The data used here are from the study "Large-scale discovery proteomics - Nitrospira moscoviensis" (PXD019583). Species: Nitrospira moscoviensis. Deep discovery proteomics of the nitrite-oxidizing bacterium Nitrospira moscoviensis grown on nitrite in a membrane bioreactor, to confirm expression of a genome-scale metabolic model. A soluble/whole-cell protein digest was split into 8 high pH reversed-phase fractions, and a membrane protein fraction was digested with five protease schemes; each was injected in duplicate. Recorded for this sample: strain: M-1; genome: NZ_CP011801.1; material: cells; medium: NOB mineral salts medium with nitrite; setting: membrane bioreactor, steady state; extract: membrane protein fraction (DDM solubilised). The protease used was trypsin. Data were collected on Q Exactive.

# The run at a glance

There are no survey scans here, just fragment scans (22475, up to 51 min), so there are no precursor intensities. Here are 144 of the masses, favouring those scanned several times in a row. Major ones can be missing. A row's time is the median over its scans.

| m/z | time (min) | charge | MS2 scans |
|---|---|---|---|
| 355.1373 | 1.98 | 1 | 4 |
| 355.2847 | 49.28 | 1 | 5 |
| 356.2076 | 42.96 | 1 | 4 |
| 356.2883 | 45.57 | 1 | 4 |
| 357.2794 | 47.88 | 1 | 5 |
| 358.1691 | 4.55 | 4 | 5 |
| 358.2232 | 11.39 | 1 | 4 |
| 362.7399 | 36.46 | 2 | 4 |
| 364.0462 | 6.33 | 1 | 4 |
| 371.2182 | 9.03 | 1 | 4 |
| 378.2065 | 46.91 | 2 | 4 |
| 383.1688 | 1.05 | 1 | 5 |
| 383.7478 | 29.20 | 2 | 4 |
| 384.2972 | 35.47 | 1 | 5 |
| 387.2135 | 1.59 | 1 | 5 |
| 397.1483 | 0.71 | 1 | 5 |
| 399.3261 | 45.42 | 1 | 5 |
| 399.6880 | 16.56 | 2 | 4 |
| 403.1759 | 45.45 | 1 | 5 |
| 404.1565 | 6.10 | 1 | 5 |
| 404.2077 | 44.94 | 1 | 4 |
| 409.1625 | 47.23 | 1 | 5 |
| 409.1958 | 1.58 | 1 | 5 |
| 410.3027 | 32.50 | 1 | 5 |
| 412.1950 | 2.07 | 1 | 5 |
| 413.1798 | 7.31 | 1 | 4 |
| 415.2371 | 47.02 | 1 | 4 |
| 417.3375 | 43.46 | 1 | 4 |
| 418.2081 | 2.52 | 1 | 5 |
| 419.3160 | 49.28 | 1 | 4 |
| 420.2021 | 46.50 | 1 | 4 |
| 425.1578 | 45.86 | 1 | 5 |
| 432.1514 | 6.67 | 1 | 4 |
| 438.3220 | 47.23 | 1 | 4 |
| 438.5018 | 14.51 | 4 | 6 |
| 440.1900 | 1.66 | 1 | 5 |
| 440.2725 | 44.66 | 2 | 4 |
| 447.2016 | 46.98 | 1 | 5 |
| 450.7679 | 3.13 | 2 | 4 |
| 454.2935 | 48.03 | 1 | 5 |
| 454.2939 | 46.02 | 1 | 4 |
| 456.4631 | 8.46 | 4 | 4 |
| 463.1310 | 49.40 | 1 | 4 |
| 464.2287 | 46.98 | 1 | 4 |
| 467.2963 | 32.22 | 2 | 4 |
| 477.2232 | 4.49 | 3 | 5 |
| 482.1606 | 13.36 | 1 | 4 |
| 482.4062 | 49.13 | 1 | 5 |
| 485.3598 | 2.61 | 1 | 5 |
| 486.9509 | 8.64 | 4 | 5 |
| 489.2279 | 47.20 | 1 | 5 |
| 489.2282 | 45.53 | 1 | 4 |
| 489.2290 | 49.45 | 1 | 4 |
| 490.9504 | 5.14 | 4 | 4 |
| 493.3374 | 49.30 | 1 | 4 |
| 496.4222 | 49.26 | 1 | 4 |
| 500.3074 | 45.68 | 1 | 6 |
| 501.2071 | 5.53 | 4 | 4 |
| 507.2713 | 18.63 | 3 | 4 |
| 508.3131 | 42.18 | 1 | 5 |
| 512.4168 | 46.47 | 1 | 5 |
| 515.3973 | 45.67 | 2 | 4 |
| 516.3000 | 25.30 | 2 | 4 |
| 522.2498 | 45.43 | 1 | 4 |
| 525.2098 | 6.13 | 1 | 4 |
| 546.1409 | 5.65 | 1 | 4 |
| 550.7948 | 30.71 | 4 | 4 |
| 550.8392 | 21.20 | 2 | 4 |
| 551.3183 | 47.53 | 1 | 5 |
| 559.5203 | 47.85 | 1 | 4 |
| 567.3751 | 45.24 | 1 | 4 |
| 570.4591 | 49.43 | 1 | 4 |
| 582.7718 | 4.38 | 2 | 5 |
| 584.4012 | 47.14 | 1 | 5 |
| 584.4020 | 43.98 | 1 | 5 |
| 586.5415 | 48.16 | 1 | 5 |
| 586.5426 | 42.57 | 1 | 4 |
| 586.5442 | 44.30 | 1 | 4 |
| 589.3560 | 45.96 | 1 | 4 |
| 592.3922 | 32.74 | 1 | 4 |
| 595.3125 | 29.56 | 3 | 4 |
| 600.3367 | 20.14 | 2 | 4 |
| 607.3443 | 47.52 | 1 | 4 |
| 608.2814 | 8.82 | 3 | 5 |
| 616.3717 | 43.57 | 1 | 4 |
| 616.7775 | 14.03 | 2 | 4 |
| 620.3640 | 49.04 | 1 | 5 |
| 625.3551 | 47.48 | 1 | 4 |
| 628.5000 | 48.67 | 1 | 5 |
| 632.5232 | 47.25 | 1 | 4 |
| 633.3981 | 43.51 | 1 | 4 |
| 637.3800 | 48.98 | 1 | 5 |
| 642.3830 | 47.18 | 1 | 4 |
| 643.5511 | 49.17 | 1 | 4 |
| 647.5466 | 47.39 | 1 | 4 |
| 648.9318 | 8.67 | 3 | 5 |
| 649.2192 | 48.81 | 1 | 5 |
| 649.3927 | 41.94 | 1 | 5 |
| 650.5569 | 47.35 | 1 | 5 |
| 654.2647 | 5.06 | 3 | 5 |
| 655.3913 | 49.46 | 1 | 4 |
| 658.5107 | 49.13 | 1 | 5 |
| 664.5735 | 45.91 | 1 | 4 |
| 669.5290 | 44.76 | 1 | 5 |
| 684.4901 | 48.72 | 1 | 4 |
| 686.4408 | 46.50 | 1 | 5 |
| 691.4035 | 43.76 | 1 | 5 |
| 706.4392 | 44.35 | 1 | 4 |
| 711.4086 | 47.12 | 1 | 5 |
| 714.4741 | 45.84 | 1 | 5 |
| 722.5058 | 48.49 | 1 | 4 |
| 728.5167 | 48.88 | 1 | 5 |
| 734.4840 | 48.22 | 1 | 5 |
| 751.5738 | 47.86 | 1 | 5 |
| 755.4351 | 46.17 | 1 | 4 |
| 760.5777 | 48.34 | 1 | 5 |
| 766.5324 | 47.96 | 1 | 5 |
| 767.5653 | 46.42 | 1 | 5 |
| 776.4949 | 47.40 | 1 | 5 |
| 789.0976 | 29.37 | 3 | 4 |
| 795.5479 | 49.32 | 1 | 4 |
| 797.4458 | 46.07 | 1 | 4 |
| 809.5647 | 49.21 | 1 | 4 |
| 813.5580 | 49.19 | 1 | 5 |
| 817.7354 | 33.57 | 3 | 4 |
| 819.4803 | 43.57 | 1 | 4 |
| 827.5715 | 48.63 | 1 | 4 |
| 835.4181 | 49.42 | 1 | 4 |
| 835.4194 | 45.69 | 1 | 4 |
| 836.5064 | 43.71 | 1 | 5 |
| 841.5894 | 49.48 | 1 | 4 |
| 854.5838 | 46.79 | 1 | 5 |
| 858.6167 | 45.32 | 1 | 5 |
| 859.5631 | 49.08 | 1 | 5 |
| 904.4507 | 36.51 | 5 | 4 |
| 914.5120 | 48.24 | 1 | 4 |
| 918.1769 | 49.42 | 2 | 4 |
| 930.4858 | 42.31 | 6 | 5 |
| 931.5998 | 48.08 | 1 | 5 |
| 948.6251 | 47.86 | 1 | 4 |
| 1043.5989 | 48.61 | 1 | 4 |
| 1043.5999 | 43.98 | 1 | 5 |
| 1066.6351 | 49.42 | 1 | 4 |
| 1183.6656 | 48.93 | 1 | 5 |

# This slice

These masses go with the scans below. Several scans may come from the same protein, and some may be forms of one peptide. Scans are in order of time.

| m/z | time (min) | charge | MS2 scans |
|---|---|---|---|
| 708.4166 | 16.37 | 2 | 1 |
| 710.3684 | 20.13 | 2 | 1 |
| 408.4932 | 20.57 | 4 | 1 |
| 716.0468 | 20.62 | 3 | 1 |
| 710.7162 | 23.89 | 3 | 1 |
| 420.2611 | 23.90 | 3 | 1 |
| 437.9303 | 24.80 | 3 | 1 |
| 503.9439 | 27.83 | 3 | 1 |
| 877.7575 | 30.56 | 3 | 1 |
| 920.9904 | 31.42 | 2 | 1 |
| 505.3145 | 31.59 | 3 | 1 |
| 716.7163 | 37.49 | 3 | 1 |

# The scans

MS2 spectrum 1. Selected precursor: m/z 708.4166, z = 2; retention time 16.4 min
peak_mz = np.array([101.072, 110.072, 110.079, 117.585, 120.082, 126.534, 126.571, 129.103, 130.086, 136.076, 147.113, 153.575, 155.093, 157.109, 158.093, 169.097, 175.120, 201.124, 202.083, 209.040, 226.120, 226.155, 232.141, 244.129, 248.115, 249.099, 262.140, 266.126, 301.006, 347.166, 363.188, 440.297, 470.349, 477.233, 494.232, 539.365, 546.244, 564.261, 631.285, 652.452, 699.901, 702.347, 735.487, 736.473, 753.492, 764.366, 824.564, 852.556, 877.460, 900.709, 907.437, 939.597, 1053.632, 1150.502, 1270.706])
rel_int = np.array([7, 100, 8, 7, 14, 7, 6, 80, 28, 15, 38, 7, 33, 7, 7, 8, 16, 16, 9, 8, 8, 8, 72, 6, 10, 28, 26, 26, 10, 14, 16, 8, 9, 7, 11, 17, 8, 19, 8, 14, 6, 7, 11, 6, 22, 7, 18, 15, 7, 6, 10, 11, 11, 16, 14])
Proposed peptide: RAIVVLTVSNTDK
Estimated confidence: 99%
From: ACT domain-containing protein (NITMOv2_2302, A0A0K2GCP3)
Interpreted peaks: 129.103: y1-H2O; 147.113: y1; 130.086: y1-NH3; 262.140: y2; 753.492: b7; 564.261: y5; 824.564: a8; 539.365: b5; 363.188: y3; 852.556: b8; 652.452: b6; 1053.632: b10; 939.597: b9; 735.487: b7-H2O; 546.244: y5-H2O; 440.297: b4; 764.366: y7; 477.233: y4; 877.460: y8; 736.473: b7-NH3; 699.901: parent-NH3(2+); 244.129: y2-H2O

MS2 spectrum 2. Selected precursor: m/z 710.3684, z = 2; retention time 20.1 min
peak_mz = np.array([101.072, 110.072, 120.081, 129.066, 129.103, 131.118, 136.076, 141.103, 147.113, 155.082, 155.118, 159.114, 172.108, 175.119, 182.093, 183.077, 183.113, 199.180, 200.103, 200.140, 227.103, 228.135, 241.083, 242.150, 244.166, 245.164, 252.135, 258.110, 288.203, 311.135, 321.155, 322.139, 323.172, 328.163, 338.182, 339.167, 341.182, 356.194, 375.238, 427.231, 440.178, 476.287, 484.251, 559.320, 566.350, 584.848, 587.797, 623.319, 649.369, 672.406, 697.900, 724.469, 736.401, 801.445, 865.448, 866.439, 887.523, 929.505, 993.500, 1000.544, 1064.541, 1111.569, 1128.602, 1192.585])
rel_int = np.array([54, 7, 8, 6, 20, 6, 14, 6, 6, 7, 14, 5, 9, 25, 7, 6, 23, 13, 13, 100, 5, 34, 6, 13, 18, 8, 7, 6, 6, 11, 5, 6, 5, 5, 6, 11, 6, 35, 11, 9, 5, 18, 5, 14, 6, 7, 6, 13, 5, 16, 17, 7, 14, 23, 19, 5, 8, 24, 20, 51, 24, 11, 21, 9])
Proposed peptide: NLQAQELM(+15.99)TSLR
Estimated confidence: 99%
From: Putative Type IV pili biogenesis protein PilQ (NITMOv2_1246, A0A0K2G9X9)
Interpreted peaks: 200.140: a2; 101.072: immonium Q; 1000.544: y9-CH4SO; 356.194: b3; 228.135: b2; 175.119: y1; 929.505: y8-CH4SO; 1064.541: y9; 801.445: y7-CH4SO; 1128.602: y10-CH4SO; 993.500: y8; 865.448: y7; 476.287: y4; 672.406: y6-CH4SO; 559.320: y5-CH4SO; 736.401: y6; 623.319: y5; 339.167: b3-NH3; 375.238: y3; 427.231: b4; 288.203: y2; 338.182: b3-H2O; 587.797: y10-H2O(2+); 328.163: QAQ internal

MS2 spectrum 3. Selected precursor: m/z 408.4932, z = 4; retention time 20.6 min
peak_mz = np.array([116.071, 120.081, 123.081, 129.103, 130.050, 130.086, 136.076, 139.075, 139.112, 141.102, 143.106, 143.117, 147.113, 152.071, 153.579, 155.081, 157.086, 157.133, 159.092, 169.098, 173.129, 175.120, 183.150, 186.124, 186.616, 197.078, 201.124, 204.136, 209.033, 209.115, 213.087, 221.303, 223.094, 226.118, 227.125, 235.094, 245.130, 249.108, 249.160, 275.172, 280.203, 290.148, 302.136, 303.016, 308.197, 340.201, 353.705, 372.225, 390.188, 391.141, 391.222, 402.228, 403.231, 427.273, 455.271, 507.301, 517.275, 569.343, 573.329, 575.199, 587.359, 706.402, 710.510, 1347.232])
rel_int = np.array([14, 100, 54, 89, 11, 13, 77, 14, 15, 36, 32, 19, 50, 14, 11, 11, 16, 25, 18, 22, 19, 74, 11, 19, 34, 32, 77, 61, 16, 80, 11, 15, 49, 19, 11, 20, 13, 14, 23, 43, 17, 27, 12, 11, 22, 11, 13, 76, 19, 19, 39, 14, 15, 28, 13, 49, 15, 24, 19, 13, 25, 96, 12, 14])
Proposed peptide: LRDIAHPPLFVPAGK
Estimated confidence: 99%
From: HlyC/CorC family transporter (NITMOv2_2300, A0A0K2GCM9)
Interpreted peaks: 120.081: immonium F; 706.402: b6; 129.103: y1-H2O; 372.225: y4; 204.136: y2; 147.113: y1; 507.301: b9(2+); 275.172: y3; 186.616: y4(2+); 569.343: b5; 308.197: PPL internal; 226.118: PAG internal; 186.124: y2-H2O; 402.228: b7(2+); 130.086: y1-NH3; 353.705: b6(2+)

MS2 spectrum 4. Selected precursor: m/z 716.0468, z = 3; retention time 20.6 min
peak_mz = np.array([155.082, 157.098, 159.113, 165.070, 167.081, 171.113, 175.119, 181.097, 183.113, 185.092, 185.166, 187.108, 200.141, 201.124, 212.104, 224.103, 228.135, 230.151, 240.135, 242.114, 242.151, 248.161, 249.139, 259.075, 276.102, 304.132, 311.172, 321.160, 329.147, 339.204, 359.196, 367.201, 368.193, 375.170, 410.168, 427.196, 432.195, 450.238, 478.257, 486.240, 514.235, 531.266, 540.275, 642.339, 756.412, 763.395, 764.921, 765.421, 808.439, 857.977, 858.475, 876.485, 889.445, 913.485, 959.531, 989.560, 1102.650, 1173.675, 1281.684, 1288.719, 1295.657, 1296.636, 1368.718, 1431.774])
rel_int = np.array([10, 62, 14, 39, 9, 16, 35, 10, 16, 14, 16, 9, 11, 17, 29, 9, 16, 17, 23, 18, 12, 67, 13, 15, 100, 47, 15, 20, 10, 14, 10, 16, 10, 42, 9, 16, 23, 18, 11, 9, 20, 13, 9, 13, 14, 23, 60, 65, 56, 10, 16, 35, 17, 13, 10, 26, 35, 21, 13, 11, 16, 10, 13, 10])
Proposed peptide: GVM(+15.99)QVSPGSNALIIRETETK
Estimated confidence: 99%
From: Putative Type IV pili biogenesis protein PilQ (NITMOv2_1246, A0A0K2G9X9)
Interpreted peaks: 276.102: M(+15.99)Q internal; 248.161: y2; 765.421: y14(2+) iso1; 157.098: b2; 764.921: y14(2+); 808.439: y15(2+); 304.132: b3; 375.170: VM(+15.99)Q internal; 1102.650: y9; 876.485: y7; 989.560: y8; 432.195: b4; 240.135: b3-CH4SO; 763.395: y6; 1173.675: y10; 514.235: b5-NH3; 242.114: SPG internal; 230.151: y2-H2O; 427.196: PGSNA internal; 228.135: QV internal; 858.475: y7-H2O; 756.412: y14-NH3(2+); 159.113: VS-CO internal; 185.092: SP internal; 913.485: y17-NH3(2+); 531.266: b5; 200.141: QV-CO internal; 478.257: y4; 368.193: b4-CH4SO; 1431.774: y13; 359.196: y3-H2O; 329.147: SPGS internal; 155.082: PG internal; 857.977: y16(2+); 224.103: SPG-H2O internal; 540.275: PGSNAL internal; 187.108: VS internal; 167.081: SP-H2O internal

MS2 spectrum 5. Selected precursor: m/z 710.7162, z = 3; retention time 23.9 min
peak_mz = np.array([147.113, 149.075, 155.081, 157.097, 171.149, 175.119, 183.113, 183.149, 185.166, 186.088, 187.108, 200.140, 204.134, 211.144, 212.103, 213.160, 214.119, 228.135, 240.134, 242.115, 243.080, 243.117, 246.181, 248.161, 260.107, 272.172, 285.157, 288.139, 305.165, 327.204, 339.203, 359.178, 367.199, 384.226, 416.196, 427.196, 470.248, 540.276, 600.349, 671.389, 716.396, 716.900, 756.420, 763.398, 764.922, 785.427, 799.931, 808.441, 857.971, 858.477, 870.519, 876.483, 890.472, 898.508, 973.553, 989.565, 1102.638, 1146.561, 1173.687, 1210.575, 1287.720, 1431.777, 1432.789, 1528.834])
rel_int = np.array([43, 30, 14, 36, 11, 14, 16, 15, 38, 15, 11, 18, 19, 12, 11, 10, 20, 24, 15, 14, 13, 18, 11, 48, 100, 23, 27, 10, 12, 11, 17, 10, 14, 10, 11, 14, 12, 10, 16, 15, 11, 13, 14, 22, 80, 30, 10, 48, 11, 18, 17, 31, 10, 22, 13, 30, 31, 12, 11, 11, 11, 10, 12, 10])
Against scan 4, the neutral mass is about 15.99 Da lighter. The peaks in common include scan 4's y7, y8, y9, y10, y13, y14(2+), y15(2+) and y16(2+). Moved by the same mass: that scan's b3 to 288.139, b4 to 416.196.
Proposed peptide: GVMQVSPGSNALIIRETETK
Estimated confidence: 99%
From: Putative Type IV pili biogenesis protein PilQ (NITMOv2_1246, A0A0K2G9X9)
Interpreted peaks: 764.922: y14(2+); 808.441: y15(2+); 248.161: y2; 147.113: y1; 157.097: b2; 876.483: y7; 1102.638: y9; 989.565: y8; 763.398: y6; 858.477: y7-H2O; 242.115: SPG internal; 427.196: PGSNA internal; 716.900: y13(2+) iso1; 1432.789: y13 iso1; 416.196: b4; 1173.687: y10; 857.971: y16(2+); 1287.720: y11; 716.396: y13(2+); 799.931: y15-NH3(2+); 288.139: b3; 1431.777: y13; 359.178: VMQ internal; 1528.834: y14; 540.276: PGSNAL internal

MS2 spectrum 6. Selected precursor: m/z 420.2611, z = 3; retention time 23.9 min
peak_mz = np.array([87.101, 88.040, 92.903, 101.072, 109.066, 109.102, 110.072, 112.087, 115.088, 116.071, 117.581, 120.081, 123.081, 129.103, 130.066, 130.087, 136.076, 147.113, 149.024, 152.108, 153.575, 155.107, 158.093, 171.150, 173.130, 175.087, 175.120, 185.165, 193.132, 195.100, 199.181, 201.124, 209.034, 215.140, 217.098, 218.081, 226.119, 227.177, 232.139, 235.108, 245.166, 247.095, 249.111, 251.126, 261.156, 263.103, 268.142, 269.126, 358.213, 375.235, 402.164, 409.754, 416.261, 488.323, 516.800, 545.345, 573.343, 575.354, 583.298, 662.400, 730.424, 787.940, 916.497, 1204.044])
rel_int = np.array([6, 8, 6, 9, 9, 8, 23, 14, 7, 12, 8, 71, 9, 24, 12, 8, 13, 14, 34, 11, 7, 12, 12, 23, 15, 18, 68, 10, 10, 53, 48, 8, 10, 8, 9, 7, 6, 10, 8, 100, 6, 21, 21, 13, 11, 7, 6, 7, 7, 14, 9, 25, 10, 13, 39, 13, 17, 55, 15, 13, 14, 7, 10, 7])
Proposed peptide: LLVDRFVIQR
Estimated confidence: 99%
From: Precorrin-3B C(17)-methyltransferase (NITMOv2_1600, A0A0K2GAY4)
Interpreted peaks: 120.081: immonium F; 175.120: y1; 199.181: a2; 516.800: y8(2+); 409.754: y6(2+); 573.343: y9(2+); 112.087: immonium R-NH3; 662.400: y5; 158.093: y1-NH3; 916.497: y7-NH3; 416.261: y3; 227.177: b2; 101.072: immonium Q; 88.040: immonium D

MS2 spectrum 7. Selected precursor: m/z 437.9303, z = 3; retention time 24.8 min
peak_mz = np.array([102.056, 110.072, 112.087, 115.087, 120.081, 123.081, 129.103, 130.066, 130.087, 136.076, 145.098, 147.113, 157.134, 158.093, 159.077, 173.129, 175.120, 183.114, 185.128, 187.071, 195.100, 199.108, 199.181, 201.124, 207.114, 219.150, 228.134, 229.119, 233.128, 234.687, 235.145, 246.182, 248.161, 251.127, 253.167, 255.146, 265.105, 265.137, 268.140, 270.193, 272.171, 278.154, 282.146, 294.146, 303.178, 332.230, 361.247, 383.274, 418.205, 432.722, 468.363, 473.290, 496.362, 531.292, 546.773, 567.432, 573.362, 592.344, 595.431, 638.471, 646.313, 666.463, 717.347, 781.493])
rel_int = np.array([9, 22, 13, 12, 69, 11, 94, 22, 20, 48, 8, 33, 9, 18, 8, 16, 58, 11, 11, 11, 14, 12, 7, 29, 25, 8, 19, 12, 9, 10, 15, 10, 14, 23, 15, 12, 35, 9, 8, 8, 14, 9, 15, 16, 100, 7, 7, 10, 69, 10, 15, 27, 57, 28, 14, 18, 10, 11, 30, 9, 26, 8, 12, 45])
Proposed peptide: LRLLVADLDGAR
Estimated confidence: 99%
From: ACT domain-containing protein (NITMOv2_2302, A0A0K2GCP3)
Interpreted peaks: 303.178: y3; 418.205: y4; 175.120: y1; 496.362: b4; 781.493: b7; 595.431: b5; 531.292: y5; 646.313: y6; 567.432: a5; 158.093: y1-NH3; 468.363: a4; 253.167: b2-NH3; 112.087: immonium R-NH3; 717.347: y7; 383.274: b3; 638.471: a6; 270.193: b2; 666.463: b6

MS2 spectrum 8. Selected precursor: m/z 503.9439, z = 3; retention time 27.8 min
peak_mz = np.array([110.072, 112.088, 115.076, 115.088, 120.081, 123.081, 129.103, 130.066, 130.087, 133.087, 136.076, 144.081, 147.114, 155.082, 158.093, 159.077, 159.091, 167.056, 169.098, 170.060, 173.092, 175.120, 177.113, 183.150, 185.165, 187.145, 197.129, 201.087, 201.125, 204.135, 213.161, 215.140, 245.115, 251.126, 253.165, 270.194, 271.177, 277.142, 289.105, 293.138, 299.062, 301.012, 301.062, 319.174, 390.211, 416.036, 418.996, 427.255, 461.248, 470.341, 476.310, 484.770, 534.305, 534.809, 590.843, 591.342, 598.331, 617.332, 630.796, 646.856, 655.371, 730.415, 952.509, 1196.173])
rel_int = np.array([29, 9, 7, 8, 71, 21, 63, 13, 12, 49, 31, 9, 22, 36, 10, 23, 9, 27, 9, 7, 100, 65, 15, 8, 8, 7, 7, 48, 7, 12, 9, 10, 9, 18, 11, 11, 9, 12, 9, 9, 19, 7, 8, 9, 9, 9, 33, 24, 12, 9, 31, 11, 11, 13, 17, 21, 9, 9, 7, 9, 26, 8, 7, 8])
Proposed peptide: AEELVDRVFYIR
Estimated confidence: 99%
From: Putative Type IV pili biogenesis protein PilQ (NITMOv2_1246, A0A0K2G9X9)
Interpreted peaks: 173.092: a2; 120.081: immonium F; 175.120: y1; 201.087: b2; 136.076: immonium Y; 655.371: y10(2+); 427.255: y6(2+); 591.342: y9(2+) iso1; 590.843: y9(2+); 534.809: y8(2+) iso1; 534.305: y8(2+); 270.194: y2-H2O; 484.770: y7(2+); 158.093: y1-NH3; 646.856: y10-NH3(2+); 271.177: y2-NH3; 598.331: y4; 112.088: immonium R-NH3

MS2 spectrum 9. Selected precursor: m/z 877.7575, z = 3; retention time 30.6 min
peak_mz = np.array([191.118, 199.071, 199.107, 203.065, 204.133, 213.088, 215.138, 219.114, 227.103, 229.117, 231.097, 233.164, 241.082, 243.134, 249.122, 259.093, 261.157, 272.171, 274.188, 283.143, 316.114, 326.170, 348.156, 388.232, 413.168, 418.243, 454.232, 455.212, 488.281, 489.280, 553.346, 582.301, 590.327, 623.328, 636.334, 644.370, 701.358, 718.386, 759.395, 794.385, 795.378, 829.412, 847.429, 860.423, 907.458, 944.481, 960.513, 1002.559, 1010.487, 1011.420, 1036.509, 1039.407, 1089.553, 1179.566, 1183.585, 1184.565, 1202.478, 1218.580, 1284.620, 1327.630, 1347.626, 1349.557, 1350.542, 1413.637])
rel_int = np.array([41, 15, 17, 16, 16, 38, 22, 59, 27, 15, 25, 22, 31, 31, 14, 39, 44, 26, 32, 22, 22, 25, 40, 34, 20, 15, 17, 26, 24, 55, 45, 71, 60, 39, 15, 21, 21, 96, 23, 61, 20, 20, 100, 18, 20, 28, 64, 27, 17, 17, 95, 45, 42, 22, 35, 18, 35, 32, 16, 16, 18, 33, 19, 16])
Proposed peptide: ARQPEPDLEFTEEELEQTTNVR
Estimated confidence: 99%
From: Uncharacterized protein (NITMOv2_1429, A0A0K2GA59)
Interpreted peaks: 847.429: y7; 718.386: y6; 1036.509: b9; 582.301: b5; 960.513: y8; 794.385: b7; 590.327: y5; 489.280: y4; 1089.553: y9; 259.093: EE internal; 213.088: PD internal; 1183.585: b10; 388.232: y3; 274.188: y2; 241.082: EE-H2O internal; 243.134: LE internal; 227.103: PE internal; 455.212: EPDL internal; 326.170: PDL internal; 231.097: TE internal; 283.143: b5-NH3(2+); 215.138: LE-CO internal; 701.358: y6-NH3; 907.458: b8; 829.412: y7-H2O; 1347.626: y11; 454.232: b8(2+); 199.107: PE-CO internal; 1284.620: b11; 229.117: DL internal; 249.122: FT internal

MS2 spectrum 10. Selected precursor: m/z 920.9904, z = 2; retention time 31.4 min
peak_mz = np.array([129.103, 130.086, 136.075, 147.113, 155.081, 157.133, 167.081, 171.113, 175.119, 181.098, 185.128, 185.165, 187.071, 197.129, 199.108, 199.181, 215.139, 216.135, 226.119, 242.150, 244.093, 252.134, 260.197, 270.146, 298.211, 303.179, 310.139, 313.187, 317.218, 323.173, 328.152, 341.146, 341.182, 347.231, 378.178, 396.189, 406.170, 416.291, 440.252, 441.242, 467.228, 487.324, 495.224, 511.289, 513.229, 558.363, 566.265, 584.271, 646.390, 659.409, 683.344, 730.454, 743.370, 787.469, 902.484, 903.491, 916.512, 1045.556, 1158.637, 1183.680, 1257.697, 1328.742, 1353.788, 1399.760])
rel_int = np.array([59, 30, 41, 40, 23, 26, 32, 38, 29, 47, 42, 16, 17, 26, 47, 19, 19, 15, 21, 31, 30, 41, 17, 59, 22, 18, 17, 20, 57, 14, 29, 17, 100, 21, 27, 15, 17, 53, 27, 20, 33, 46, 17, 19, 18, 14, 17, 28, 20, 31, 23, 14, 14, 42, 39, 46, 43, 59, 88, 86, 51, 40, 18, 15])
Proposed peptide: GDAPTAAVLEEGATAAVGIK
Estimated confidence: 99%
From: NADH-quinone oxidoreductase subunit J (nuoJ, A0A0K2G6K4)
Interpreted peaks: 341.182: APTA internal; 1158.637: y12; 129.103: y1-H2O; 1045.556: y11; 270.146: APT internal; 317.218: y3; 416.291: y4; 1257.697: y13; 487.324: y5; 916.512: y10; 787.469: y9; 252.134: APT-H2O internal; 147.113: y1; 1328.742: y14; 242.150: AAV internal; 659.409: y7; 244.093: b3; 130.086: y1-NH3; 584.271: b7; 440.252: PTAAV internal; 683.344: b8; 513.229: b6; 260.197: y2; 566.265: b7-H2O; 495.224: b6-H2O; 341.146: b4; 730.454: y8; 558.363: y6

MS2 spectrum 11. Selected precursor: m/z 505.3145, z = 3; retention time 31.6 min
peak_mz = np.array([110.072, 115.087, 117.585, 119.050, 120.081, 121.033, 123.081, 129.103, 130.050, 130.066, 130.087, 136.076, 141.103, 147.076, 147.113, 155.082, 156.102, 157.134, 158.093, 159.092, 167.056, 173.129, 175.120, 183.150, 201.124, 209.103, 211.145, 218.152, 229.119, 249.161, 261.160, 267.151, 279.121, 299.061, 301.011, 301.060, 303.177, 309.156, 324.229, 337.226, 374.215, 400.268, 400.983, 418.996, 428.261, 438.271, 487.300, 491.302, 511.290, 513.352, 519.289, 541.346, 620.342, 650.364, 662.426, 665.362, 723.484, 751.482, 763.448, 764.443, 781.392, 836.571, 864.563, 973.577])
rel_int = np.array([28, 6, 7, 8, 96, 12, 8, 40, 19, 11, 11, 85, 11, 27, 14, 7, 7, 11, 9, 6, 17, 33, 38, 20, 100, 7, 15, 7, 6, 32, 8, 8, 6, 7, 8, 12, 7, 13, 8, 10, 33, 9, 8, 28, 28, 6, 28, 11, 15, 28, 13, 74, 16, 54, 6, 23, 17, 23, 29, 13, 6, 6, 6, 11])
Proposed peptide: RSALIPLLYLAQR
Estimated confidence: 99%
From: NADH-quinone oxidoreductase, subunit E (nuoE, A0A0K2G7N5)
Interpreted peaks: 136.076: immonium Y; 541.346: b5; 650.364: y5; 175.120: y1; 374.215: y3; 763.448: y6; 428.261: b4; 513.352: a5; 487.300: y4; 751.482: b7; 723.484: a7; 973.577: y8; 400.268: a4; 158.093: b3(2+); 324.229: LIP internal; 303.177: y2; 836.571: a8; 864.563: b8

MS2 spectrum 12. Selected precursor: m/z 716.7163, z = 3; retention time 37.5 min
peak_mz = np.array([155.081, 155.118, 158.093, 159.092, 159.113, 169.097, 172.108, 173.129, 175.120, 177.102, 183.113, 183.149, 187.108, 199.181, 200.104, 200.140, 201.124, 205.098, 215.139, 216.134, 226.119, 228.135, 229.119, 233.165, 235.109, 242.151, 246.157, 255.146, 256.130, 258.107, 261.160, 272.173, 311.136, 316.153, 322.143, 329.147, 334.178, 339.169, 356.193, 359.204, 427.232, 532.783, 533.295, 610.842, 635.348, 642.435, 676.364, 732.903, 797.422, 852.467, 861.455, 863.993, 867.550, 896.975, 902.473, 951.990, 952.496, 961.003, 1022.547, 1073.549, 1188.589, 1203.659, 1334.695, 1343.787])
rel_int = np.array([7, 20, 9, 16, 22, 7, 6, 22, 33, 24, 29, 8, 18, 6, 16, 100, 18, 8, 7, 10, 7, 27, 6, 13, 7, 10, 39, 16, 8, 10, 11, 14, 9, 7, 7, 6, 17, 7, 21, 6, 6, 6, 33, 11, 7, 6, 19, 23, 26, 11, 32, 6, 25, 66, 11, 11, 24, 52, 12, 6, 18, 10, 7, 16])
Relative to scan 2, the neutral mass is about 728.40 Da heavier. Shared peaks include that scan's b2, b3, b4 and y1.
Proposed peptide: NLQAQELMTSLRQYLSPR
Estimated confidence: 99%
From: Putative Type IV pili biogenesis protein PilQ (NITMOv2_1246, A0A0K2G9X9)
Interpreted peaks: 200.140: a2; 896.975: y15(2+); 961.003: y16(2+); 175.120: y1; 861.455: y14(2+); 183.113: SL-H2O internal; 228.135: b2; 797.422: b7; 952.496: y16-NH3(2+); 732.903: y12(2+); 173.129: SL-CO internal; 356.193: b3; 676.364: y11(2+); 201.124: SL internal; 255.146: y2-NH3; 200.104: QA internal; 272.173: y2; 951.990: y16-H2O(2+); 610.842: y10(2+); 1203.659: y10-NH3; 258.107: QE internal; 242.151: LQ internal; 311.136: AQE-H2O internal; 158.093: y1-NH3; 1334.695: y11-NH3; 635.348: y5; 339.169: b3-NH3; 359.204: y3; 427.232: b4; 329.147: AQE internal; 172.108: QA-CO internal

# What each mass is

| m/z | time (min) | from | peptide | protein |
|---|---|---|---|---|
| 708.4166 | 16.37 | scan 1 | RAIVVLTVSNTDK | ACT domain-containing protein (A0A0K2GCP3) |
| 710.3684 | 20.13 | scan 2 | NLQAQELM(+15.99)TSLR | Putative Type IV pili biogenesis protein PilQ (A0A0K2G9X9) |
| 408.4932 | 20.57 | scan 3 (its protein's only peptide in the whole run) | LRDIAHPPLFVPAGK | HlyC/CorC family transporter (A0A0K2GCM9) (rests on one peptide) |
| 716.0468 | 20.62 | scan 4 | GVM(+15.99)QVSPGSNALIIRETETK | Putative Type IV pili biogenesis protein PilQ (A0A0K2G9X9) |
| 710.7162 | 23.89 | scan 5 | GVMQVSPGSNALIIRETETK | Putative Type IV pili biogenesis protein PilQ (A0A0K2G9X9) |
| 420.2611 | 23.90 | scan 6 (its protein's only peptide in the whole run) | LLVDRFVIQR | Precorrin-3B C(17)-methyltransferase (A0A0K2GAY4) (rests on one peptide) |
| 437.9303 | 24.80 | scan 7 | LRLLVADLDGAR | ACT domain-containing protein (A0A0K2GCP3) |
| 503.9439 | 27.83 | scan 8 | AEELVDRVFYIR | Putative Type IV pili biogenesis protein PilQ (A0A0K2G9X9) |
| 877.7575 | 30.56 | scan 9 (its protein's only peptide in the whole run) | ARQPEPDLEFTEEELEQTTNVR | Uncharacterized protein (A0A0K2GA59) (rests on one peptide) |
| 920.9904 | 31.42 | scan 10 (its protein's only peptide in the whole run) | GDAPTAAVLEEGATAAVGIK | nuoJ (rests on one peptide) |
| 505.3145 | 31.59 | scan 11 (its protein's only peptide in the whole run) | RSALIPLLYLAQR | nuoE (rests on one peptide) |
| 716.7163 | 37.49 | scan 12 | NLQAQELMTSLRQYLSPR | Putative Type IV pili biogenesis protein PilQ (A0A0K2G9X9) |

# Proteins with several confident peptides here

- Scans 1 and 7: 2 peptides of ACT domain-containing protein (NITMOv2_2302, A0A0K2GCP3). These scans cover residues 46-57 and 111-123 of its 136 residues.
- Scans 2, 4, 5, 8 and 12: 4 peptides of Putative Type IV pili biogenesis protein PilQ (NITMOv2_1246, A0A0K2G9X9). These scans cover residues 328-377 of its 656 residues.